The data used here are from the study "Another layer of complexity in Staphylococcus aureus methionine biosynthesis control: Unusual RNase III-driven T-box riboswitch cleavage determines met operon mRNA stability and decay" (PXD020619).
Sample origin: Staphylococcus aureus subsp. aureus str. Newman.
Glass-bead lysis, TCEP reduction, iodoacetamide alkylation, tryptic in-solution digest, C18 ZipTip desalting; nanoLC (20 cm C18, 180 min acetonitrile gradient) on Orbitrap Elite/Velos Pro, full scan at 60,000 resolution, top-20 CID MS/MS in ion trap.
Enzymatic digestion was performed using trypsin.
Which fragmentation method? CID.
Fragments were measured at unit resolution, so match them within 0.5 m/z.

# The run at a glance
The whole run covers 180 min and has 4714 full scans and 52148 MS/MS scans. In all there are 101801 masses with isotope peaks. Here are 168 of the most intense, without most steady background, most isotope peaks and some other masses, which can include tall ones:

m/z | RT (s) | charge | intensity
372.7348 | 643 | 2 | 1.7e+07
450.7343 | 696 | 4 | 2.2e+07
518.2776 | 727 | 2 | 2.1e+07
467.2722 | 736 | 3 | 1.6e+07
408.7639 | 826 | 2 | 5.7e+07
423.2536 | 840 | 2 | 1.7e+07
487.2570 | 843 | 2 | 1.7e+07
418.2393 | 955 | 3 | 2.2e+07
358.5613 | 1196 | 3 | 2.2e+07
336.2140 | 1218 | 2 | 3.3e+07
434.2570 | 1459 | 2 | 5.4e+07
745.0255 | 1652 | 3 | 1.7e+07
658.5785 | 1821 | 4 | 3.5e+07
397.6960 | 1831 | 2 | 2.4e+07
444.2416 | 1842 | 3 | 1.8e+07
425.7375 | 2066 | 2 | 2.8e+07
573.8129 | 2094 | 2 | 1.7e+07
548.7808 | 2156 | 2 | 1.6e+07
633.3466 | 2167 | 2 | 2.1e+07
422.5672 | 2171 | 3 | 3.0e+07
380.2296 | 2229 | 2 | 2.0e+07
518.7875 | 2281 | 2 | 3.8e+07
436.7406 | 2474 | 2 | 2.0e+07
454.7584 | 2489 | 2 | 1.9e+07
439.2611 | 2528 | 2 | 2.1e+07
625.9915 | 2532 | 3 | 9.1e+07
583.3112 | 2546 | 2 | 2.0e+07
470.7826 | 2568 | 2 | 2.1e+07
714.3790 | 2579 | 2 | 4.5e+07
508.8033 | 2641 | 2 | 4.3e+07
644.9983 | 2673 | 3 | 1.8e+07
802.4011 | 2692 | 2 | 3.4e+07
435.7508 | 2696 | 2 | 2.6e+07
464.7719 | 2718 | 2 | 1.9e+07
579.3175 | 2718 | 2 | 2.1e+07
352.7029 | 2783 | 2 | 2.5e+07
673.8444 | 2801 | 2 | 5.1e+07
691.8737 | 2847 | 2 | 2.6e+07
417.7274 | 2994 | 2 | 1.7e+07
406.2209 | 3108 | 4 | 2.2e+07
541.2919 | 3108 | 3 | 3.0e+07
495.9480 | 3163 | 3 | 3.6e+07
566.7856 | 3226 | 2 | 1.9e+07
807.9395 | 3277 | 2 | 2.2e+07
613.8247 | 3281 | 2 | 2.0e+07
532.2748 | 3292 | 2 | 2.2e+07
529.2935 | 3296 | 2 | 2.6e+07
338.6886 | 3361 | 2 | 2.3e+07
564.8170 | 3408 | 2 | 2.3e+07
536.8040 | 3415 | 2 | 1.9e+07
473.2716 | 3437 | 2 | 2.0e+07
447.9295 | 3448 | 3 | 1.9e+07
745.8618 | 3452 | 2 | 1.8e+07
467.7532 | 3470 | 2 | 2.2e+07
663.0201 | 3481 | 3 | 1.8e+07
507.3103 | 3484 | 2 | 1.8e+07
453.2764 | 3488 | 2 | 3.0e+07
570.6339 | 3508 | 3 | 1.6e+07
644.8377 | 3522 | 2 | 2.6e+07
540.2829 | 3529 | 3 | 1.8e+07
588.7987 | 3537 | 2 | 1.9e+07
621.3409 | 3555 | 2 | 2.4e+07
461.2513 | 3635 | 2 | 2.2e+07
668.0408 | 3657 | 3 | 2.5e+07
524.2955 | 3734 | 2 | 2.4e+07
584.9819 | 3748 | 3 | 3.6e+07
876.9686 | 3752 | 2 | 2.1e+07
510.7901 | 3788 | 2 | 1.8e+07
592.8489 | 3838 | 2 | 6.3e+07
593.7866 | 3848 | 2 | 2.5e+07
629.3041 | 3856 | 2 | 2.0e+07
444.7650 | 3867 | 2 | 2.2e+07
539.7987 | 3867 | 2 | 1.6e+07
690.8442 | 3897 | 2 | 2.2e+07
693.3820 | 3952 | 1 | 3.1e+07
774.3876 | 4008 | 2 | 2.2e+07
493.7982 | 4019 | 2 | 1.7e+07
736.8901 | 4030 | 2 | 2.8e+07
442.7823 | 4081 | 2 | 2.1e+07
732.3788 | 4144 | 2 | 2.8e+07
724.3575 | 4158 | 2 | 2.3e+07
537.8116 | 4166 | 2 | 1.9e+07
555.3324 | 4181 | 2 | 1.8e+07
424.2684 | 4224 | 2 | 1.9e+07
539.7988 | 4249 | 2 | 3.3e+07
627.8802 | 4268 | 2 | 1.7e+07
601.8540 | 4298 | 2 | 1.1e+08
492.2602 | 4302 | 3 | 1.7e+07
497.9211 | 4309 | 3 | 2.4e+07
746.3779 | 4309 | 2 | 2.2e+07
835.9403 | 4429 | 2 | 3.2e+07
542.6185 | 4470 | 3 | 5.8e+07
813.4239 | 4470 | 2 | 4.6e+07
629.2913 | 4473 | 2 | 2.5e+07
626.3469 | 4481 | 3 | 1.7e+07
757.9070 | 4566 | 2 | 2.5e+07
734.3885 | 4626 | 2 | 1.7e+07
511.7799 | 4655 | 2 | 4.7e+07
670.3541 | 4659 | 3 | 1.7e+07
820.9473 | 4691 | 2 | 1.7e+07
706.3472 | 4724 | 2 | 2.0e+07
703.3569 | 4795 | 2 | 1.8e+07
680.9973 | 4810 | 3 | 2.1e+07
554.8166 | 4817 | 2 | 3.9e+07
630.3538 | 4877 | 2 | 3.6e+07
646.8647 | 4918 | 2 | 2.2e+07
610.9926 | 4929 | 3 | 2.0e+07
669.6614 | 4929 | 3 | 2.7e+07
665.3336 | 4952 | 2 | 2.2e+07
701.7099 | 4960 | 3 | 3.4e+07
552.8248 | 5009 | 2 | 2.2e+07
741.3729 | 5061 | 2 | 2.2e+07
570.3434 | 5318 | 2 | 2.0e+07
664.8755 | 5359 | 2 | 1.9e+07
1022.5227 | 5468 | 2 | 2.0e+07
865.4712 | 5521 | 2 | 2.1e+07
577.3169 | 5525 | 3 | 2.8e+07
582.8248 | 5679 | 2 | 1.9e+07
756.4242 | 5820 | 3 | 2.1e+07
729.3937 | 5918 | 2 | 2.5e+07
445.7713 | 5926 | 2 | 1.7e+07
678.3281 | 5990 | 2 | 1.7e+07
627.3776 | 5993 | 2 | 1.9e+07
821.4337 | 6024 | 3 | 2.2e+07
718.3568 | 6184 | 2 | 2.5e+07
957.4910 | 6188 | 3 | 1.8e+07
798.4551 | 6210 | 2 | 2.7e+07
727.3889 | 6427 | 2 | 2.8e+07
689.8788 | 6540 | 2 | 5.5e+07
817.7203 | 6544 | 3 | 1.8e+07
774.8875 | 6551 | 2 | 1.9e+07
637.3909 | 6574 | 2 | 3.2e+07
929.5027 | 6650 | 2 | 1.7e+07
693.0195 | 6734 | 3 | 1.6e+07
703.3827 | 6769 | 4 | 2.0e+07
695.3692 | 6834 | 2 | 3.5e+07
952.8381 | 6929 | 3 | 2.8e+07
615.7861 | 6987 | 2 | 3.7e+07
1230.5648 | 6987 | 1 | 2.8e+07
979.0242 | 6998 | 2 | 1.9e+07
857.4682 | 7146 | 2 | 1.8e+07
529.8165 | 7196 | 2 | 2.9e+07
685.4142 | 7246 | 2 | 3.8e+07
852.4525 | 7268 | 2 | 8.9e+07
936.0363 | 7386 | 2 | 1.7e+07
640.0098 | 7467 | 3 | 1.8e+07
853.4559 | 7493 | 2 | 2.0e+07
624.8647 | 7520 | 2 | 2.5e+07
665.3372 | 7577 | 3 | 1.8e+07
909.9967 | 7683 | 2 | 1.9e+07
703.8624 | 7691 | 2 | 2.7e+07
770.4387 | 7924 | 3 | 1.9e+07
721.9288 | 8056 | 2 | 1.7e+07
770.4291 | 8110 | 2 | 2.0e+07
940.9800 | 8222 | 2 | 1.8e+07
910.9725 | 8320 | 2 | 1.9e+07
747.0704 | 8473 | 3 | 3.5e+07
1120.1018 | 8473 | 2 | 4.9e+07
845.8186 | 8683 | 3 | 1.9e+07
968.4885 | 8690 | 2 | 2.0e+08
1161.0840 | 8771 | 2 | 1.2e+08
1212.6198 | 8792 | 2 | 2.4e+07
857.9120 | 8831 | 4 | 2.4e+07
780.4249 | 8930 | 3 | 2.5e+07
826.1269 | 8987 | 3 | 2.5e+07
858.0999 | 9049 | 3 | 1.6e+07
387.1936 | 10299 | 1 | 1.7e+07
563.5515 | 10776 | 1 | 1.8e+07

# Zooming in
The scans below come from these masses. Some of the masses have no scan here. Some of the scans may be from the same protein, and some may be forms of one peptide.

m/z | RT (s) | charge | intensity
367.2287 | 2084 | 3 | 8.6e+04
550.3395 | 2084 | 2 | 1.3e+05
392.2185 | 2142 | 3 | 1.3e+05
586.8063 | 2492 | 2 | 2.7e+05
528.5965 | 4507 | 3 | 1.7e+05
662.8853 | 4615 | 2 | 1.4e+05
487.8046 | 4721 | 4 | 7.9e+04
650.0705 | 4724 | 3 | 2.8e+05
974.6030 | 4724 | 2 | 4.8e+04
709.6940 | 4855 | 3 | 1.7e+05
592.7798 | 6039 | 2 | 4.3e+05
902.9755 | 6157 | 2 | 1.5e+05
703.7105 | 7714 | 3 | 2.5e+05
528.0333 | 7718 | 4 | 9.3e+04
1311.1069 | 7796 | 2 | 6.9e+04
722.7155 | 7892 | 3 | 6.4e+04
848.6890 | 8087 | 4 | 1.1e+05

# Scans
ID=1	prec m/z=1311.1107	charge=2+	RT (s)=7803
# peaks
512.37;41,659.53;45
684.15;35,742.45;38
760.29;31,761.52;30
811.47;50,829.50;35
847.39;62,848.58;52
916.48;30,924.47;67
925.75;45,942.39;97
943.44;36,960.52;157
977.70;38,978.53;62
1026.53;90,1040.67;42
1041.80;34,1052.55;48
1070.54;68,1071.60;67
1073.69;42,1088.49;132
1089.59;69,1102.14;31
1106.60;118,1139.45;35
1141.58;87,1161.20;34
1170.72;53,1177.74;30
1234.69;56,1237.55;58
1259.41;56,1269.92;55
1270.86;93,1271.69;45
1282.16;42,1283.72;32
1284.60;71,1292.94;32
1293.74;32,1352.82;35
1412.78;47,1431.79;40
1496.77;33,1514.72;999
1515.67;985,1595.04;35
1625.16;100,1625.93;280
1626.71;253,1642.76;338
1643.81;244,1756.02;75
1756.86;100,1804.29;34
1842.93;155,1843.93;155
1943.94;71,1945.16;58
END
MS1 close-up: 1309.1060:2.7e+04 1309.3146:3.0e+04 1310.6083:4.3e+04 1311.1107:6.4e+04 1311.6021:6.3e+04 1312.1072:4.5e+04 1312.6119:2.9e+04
Annotated peaks: b7-H2O = 760.29; b8-H2O = 847.39; b9-H2O = 960.52; b9 = 978.53; y8 = 1026.53; b10-H2O = 1088.49; b10 = 1106.60; y9 = 1141.58; y19++ = 1161.20; y12-H2O = 1496.77; y12 = 1514.72; y12 M+1 = 1515.67; y13 = 1642.76; y13 M+1 = 1643.81; y15 = 1842.93; y15 M+1 = 1843.93; y16 = 1943.94
ID: EIGTFETSIQPFEDC[+57.0215]C[+57.0215]TIFTPK isolated at M+1
Est. probability: 90%
From: Probable tRNA sulfurtransferase (thiI, A6QHP9)

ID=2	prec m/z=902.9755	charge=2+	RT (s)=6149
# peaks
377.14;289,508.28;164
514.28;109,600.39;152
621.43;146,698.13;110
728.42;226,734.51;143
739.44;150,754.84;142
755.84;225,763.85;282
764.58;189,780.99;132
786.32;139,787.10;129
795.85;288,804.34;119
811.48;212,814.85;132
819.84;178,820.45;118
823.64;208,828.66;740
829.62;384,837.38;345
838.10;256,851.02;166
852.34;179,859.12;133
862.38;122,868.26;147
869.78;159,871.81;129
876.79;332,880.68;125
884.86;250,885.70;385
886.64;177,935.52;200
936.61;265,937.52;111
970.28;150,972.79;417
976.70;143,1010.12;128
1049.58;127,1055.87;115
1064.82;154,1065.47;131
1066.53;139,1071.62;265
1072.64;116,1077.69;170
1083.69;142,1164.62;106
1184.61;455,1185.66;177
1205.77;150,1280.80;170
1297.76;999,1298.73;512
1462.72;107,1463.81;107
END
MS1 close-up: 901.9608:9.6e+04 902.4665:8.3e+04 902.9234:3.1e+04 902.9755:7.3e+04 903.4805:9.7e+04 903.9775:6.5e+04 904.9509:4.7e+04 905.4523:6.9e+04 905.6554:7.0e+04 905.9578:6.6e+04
Annotated peaks: y4 = 508.28; b5 = 600.39; y5 = 621.43; b6 = 728.42; y6 = 734.51; b7-H2O = 811.48; b14++ = 837.38; y7 = 862.38; y8 = 976.70; b9 = 1071.62; b9 M+1 = 1072.64; y9 = 1077.69; b10 = 1184.61; b10 M+1 = 1185.66; y10 = 1205.77; b11-NH3 = 1280.80; b11 = 1297.76; b11 M+1 = 1298.73; y12 = 1462.72; y12 M+1 = 1463.81
ID: TIKEQQTNQLINDFL
Est. probability: 99%
From: Probable tRNA sulfurtransferase (thiI, A6QHP9)

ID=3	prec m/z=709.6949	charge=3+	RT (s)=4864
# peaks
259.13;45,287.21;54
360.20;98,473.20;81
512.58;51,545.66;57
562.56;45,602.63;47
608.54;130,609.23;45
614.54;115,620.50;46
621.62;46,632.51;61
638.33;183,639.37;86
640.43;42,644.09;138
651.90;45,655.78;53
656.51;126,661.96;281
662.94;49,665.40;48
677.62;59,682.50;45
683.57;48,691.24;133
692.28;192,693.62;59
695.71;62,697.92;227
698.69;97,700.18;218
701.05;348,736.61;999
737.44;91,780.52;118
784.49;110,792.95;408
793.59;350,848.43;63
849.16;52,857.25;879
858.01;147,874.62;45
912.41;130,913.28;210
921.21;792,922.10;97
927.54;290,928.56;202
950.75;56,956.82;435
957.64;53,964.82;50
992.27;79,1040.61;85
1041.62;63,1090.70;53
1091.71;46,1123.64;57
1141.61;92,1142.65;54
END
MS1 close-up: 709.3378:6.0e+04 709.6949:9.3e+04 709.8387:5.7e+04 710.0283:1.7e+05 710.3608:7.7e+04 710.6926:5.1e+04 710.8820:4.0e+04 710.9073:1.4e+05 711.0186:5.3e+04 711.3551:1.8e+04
Annotated peaks: b4 = 287.21; y9++ = 562.56; y15+++ = 614.54; b7-H2O or y16+++ = 638.33; y10++ = 644.09; b7 = 656.51; y17+++ = 661.96; y12++ = 736.61; y13++ = 792.95; y14++ = 857.25; y15++ = 921.21; y16++ = 956.82; y17++ = 992.27; y9 = 1123.64
ID: GSAAQQLGQYVYEQGFKPR
Est. probability: 99%
From: Putative pyridoxal phosphate-dependent acyltransferase (D7S40_05330, A0A641A8H0)

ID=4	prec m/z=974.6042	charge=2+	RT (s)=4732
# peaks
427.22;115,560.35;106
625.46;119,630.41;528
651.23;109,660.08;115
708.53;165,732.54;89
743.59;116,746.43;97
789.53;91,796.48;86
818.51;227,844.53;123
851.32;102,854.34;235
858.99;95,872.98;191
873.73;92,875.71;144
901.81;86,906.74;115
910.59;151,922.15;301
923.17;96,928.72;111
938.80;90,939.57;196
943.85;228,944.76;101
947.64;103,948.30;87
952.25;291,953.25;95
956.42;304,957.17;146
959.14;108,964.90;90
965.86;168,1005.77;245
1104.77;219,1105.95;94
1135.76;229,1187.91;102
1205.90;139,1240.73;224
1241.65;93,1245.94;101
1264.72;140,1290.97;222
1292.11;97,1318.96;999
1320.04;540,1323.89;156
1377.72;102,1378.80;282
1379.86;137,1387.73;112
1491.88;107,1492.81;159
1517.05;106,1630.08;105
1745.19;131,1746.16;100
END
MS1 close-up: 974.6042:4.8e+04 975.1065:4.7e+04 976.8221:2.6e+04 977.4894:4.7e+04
Annotated peaks: b6 = 625.46; y6 = 630.41; b14++ = 708.53; y7 = 743.59; y8 = 844.53; y17++ = 854.34; b18++ = 901.81; b9 = 906.74; precursor-H2O++ = 965.86; b10 = 1005.77; b11 = 1104.77; b11 M+1 = 1105.95; b12-H2O = 1187.91; b12 = 1205.90; a13 = 1290.97; b13 = 1318.96; b13 M+1 = 1320.04; y13 = 1323.89; b15 = 1517.05; b16 = 1630.08; b17 = 1745.19; b17 M+1 = 1746.16
ID: IKGVARPALVVTLPTIDGK
Est. probability: 99%
From: Phosphate acyltransferase (plsX, A6QGC9)

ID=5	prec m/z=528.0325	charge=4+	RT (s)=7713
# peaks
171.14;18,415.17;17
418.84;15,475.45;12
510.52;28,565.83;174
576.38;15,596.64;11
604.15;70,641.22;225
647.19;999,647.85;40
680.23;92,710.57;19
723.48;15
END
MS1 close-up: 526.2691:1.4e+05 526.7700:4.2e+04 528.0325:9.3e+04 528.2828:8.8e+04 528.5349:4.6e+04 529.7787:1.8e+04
Annotated peaks: b2 = 171.14; y14+++ = 565.83; y15+++ = 604.15; y16-H2O+++ = 641.22; y16+++ = 647.19; y17+++ = 680.23
ID: AVEDFKDLEIILFGDEKK
Est. probability: 99%
From: Phosphate acyltransferase (plsX, A6QGC9)

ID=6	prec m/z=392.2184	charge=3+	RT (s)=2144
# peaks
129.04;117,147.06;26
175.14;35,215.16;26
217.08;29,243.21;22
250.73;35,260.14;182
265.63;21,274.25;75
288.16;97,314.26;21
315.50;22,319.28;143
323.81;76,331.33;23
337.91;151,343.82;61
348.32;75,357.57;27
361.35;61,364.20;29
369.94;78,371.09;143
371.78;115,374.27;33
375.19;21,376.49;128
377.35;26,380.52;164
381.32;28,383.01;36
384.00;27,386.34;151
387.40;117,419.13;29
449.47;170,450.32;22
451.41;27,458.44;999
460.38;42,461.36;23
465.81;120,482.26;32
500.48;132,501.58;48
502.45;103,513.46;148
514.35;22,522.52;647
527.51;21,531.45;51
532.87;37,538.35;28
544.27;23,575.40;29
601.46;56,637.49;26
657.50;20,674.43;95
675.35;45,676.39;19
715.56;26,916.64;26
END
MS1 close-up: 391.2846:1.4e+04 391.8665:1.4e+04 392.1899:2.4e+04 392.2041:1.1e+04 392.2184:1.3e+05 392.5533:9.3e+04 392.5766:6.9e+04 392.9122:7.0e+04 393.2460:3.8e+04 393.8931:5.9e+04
Annotated peaks: y1 = 175.14; b2-NH3 = 243.21; y4++ = 250.73; b2 = 260.14; y2 = 274.25; y5++ = 319.28; y7-H2O++ = 449.47; b7++ = 451.41; y7++ = 458.44; y4 = 500.48; y4 M+1 = 501.58; y8-H2O++ = 513.46; y8++ = 522.52; b4 = 538.35; y5 = 637.49
ID: MKYDHLLVR
Est. probability: 99%
From: Probable tRNA sulfurtransferase (thiI, A6QHP9)

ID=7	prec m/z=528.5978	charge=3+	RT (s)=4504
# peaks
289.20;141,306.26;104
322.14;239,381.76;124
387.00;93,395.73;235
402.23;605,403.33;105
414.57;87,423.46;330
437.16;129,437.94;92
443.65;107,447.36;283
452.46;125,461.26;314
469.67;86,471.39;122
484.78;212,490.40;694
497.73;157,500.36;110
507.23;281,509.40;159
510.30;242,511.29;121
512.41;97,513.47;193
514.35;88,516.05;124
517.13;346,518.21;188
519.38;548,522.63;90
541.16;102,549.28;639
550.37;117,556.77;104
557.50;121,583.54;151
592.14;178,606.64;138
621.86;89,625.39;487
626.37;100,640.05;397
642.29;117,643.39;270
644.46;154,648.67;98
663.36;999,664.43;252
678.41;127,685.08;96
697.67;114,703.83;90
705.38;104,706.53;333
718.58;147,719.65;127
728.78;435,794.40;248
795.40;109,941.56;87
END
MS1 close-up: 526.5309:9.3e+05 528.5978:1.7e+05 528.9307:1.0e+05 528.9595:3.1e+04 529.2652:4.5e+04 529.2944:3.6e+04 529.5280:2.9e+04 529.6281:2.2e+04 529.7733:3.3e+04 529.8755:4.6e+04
Annotated peaks: y2 = 289.20; b5++ = 322.14; b6++ = 395.73; y3 = 402.23; y3 M+1 = 403.33; b7++ = 461.26; y7++ = 471.39; y11+++ = 490.40; b4-H2O = 510.30; y4 = 549.28; y4 M+1 = 550.37; b5 = 643.39; y5 = 663.36; y5 M+1 = 664.43; b11++ = 705.38; y6 = 794.40; y6 M+1 = 795.40; y7 = 941.56
ID: DRKQDFMNFLNR
Est. probability: 99%
From: Uncharacterized protein (NWMN_2087, A0A0H3K9T6)

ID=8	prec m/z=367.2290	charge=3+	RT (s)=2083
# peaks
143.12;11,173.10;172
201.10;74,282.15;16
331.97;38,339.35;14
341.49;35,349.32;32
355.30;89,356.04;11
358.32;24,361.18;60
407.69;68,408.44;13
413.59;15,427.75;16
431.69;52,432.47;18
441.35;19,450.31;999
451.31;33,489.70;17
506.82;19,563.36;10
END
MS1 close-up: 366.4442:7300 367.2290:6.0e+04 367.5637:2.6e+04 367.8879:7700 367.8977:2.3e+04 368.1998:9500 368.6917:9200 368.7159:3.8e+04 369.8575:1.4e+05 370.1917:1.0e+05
Annotated peaks: a2 = 173.10; b2 = 201.10; y6-H2O++ = 349.32; y8++ = 450.31
ID: SISPVLKVEK
Est. probability: 90%
From: Probable tRNA sulfurtransferase (thiI, A6QHP9)

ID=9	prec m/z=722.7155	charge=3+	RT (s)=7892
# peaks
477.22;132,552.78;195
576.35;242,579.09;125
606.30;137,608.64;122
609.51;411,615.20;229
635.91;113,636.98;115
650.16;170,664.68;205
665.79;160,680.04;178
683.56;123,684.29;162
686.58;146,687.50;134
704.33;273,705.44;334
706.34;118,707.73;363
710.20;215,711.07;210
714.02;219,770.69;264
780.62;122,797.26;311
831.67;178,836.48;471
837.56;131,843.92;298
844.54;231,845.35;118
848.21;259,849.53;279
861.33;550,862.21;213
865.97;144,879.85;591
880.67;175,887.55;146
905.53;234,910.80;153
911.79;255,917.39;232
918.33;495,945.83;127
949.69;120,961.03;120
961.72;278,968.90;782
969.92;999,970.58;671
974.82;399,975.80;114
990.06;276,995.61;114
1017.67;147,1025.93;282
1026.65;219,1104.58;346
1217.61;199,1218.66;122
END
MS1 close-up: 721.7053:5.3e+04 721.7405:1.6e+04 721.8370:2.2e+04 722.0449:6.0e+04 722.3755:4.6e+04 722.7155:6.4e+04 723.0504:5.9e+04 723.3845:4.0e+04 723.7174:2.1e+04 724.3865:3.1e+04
Annotated peaks: b9++ = 552.78; y5 = 576.35; b10++ = 609.51; y7 = 836.48; y7 M+1 = 837.56; y14++ = 848.21; y15++ = 905.53; y8 = 949.69; y16++ = 969.92; b9 = 1104.58; b10 = 1217.61; b10 M+1 = 1218.66
ID: [+57.0215]-AVEDFKDLEIILFGDEKK
Est. probability: 60%
From: Phosphate acyltransferase (plsX, A6QGC9), if the peptide is right

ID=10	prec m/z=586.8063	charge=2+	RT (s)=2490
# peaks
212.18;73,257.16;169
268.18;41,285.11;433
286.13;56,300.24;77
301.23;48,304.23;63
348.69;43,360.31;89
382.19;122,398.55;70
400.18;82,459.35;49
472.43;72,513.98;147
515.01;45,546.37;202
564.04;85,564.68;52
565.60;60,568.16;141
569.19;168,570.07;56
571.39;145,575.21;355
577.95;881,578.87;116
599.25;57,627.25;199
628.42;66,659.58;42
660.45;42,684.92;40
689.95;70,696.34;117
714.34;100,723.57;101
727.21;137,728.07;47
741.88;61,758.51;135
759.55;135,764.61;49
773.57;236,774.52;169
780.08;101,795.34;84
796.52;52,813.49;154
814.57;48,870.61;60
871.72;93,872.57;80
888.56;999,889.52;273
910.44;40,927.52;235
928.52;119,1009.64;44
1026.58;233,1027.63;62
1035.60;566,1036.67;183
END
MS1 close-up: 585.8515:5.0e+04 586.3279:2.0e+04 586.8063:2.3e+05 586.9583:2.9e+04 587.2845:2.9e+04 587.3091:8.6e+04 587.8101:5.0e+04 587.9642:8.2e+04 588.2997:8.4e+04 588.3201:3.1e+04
Annotated peaks: a2 = 257.16; b2-NH3 = 268.18; b2 = 285.11; y3 = 360.31; b3-H2O = 382.19; b3 = 400.18; y4 = 459.35; b9++ = 513.98; y5 = 546.37; precursor-H2O++ = 577.95; b5 = 627.25; b5 M+1 = 628.42; y6 = 659.58; b6-H2O = 696.34; b6 = 714.34; y7 = 773.57; b7-H2O = 795.34; b7 = 813.49; b7 M+1 = 814.57; y8-H2O = 870.61; y8 = 888.56; y8 M+1 = 889.52; b8-NH3 = 910.44; b8 = 927.52; b8 M+1 = 928.52; b9-NH3 = 1009.64; b9 = 1026.58; b9 M+1 = 1027.63; y9 = 1035.60; y9 M+1 = 1036.67
ID: HFDNISVNVK
Est. probability: 99%
From: Probable tRNA sulfurtransferase (thiI, A6QHP9)

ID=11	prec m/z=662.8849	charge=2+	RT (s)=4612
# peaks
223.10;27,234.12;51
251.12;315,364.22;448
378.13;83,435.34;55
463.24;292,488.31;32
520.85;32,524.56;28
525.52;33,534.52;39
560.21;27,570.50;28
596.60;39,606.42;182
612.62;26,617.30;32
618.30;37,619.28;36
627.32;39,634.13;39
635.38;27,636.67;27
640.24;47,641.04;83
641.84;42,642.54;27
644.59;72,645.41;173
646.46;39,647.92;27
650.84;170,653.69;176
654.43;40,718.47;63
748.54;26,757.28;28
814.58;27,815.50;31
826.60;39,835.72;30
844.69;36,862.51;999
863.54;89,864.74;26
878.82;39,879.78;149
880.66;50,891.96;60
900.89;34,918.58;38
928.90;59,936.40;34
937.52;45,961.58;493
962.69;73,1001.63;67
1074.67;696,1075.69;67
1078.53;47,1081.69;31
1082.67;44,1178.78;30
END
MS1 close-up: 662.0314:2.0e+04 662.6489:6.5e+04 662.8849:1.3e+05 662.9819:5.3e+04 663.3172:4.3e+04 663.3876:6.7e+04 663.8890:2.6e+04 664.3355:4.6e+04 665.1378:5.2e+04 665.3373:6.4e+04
Annotated peaks: a2 = 223.10; b2 = 251.12; b3 = 364.22; a4 = 435.34; b4 = 463.24; y10++ = 606.42; y5 = 618.30; precursor-H2O++ = 653.69; y7 = 862.51; y7 M+1 = 863.54; b8 = 937.52; y8 = 961.58; y8 M+1 = 962.69; y9 = 1074.67; y9 M+1 = 1075.69; b10 = 1178.78
ID: LHIVPFTELQK
Est. probability: 99%
From: Probable tRNA sulfurtransferase (thiI, A6QHP9)

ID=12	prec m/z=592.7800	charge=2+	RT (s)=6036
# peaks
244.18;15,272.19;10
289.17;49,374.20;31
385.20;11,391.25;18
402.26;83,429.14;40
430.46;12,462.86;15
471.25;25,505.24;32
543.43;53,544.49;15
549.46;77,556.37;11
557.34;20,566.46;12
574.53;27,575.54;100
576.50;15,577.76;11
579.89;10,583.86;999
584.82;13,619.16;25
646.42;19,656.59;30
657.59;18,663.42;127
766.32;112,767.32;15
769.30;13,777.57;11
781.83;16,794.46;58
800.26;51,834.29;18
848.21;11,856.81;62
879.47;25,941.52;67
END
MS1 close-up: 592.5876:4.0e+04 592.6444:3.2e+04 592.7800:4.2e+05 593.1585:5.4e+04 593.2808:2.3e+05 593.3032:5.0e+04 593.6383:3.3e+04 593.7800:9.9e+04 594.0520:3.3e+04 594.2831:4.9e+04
Relative to scan 7, the neutral mass is about 399.23 Da lighter. Shared peaks include scan 7's y2, y3, y4, y5, y6, y7 and y7++.
Annotated peaks: y2 = 289.17; b3-NH3 = 374.20; y3 = 402.26; y7++ = 471.25; b4-NH3 = 505.24; y4 = 549.46; precursor-H2O++ = 583.86; b5-NH3 = 619.16; y5 = 663.42; b6-NH3 = 766.32; b6-NH3 M+1 = 767.32; y6 = 794.46; b7-NH3 = 879.47; y7 = 941.52
ID: QDFMNFLNR
Est. probability: 99%
From: Uncharacterized protein (NWMN_2087, A0A0H3K9T6)

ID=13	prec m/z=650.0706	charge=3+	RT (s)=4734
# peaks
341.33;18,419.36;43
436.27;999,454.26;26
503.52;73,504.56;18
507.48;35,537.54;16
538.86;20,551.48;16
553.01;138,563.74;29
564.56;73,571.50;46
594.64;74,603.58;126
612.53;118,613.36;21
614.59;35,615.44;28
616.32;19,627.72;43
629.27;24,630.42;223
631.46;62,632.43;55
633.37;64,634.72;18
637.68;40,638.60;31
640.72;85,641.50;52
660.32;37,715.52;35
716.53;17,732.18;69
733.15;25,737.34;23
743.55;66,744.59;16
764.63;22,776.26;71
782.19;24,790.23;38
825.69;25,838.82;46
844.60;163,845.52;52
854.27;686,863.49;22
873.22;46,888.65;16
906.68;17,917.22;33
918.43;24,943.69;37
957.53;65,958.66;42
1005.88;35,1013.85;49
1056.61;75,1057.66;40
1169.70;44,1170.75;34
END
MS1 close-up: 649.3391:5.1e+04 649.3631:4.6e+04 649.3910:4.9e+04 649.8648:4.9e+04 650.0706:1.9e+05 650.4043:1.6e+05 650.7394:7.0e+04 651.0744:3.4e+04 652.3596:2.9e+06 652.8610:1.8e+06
The same neutral mass as scan 4, at another charge and at about the same time. Shared peaks include that scan's b9, b10, y6, y7, y8 and y17++.
Annotated peaks: b10++ = 503.52; b11++ = 553.01; b12++ = 603.58; y18+++ or y6-H2O = 612.53; y6 = 630.42; y6 M+1 = 631.46; y7 = 743.55; y7 M+1 = 744.59; y15++ = 776.26; y16++ = 825.69; y8 = 844.60; y8 M+1 = 845.52; y17++ = 854.27; b17++ = 873.22; b9 = 906.68; y9 = 943.69; b10 = 1005.88
ID: IKGVARPALVVTLPTIDGK
Est. probability: 99%
From: Phosphate acyltransferase (plsX, A6QGC9)

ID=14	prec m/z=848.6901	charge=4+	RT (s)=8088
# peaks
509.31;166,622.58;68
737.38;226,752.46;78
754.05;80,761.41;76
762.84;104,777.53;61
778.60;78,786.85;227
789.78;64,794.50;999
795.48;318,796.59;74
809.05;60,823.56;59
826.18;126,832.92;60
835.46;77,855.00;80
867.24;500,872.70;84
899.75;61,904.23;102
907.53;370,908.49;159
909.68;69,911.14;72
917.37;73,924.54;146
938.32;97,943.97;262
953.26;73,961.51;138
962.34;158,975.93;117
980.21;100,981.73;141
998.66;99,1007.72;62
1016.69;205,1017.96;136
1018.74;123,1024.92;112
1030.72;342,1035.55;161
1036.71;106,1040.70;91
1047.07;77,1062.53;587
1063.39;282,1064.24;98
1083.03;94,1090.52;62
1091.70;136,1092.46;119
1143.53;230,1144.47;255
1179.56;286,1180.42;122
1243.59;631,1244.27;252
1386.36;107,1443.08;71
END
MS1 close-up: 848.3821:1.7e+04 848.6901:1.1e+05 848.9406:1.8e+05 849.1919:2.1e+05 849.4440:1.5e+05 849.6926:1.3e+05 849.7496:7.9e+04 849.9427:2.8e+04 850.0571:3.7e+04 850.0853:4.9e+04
Annotated peaks: y4 = 509.31; y6 = 737.38; b7 = 778.60; y7 = 794.50; y7 M+1 = 795.48; b8 = 835.46; b24+++ = 867.24; y8 = 907.53; y8 M+1 = 908.49; y9 = 1035.55; y9 M+1 = 1036.71; b20++ = 1062.53; b11 = 1091.70; b21++ = 1143.53; b22++ = 1179.56; y22++ or b23++ = 1243.59
ID: GFVFLDVGANADAKPEHLLQYAQLGDIYAQK
Est. probability: 90%
From: Phosphate acyltransferase (plsX, A6QGC9)

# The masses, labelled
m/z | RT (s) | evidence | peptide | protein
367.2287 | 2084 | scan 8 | SISPVLKVEK | thiI
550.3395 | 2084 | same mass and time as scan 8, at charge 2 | SISPVLKVEK | thiI
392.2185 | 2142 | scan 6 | MKYDHLLVR | thiI
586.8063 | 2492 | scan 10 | HFDNISVNVK | thiI
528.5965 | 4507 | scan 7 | DRKQDFMNFLNR | Uncharacterized protein (A0A0H3K9T6)
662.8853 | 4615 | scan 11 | LHIVPFTELQK | thiI
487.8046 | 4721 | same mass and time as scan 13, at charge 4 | IKGVARPALVVTLPTIDGK | plsX
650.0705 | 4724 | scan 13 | IKGVARPALVVTLPTIDGK | plsX
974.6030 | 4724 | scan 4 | IKGVARPALVVTLPTIDGK | plsX
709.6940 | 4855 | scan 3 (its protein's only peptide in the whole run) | GSAAQQLGQYVYEQGFKPR | Putative pyridoxal phosphate-dependent acyltransferase (A0A641A8H0) (rests on one peptide)
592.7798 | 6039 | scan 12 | QDFMNFLNR | Uncharacterized protein (A0A0H3K9T6)
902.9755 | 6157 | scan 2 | TIKEQQTNQLINDFL | thiI
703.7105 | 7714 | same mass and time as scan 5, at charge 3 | AVEDFKDLEIILFGDEKK | plsX
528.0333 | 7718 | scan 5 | AVEDFKDLEIILFGDEKK | plsX
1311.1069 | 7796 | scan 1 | EIGTFETSIQPFEDC[+57.0215]C[+57.0215]TIFTPK isolated at M+1 | thiI
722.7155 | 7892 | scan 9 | [+57.0215]-AVEDFKDLEIILFGDEKK (uncertain) | plsX, if the peptide is right
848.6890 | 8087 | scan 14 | GFVFLDVGANADAKPEHLLQYAQLGDIYAQK | plsX

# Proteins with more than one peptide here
- Scans 1, 2, 6, 8, 10 and 11: 6 peptides of Probable tRNA sulfurtransferase (thiI, A6QHP9). These scans cover residues 1-9, 75-84, 135-144, 239-249, 330-351 and 393-407 of its 407 residues.
- Scans 4, 5, 13 and 14: 3 peptides of Phosphate acyltransferase (plsX, A6QGC9). These scans cover residues 25-42 and 112-161 of its 328 residues. Scan 9 may belong here too.
- Scans 7 and 12: 2 peptides of Uncharacterized protein (NWMN_2087, A0A0H3K9T6). These scans cover residues 66-77 of its 79 residues.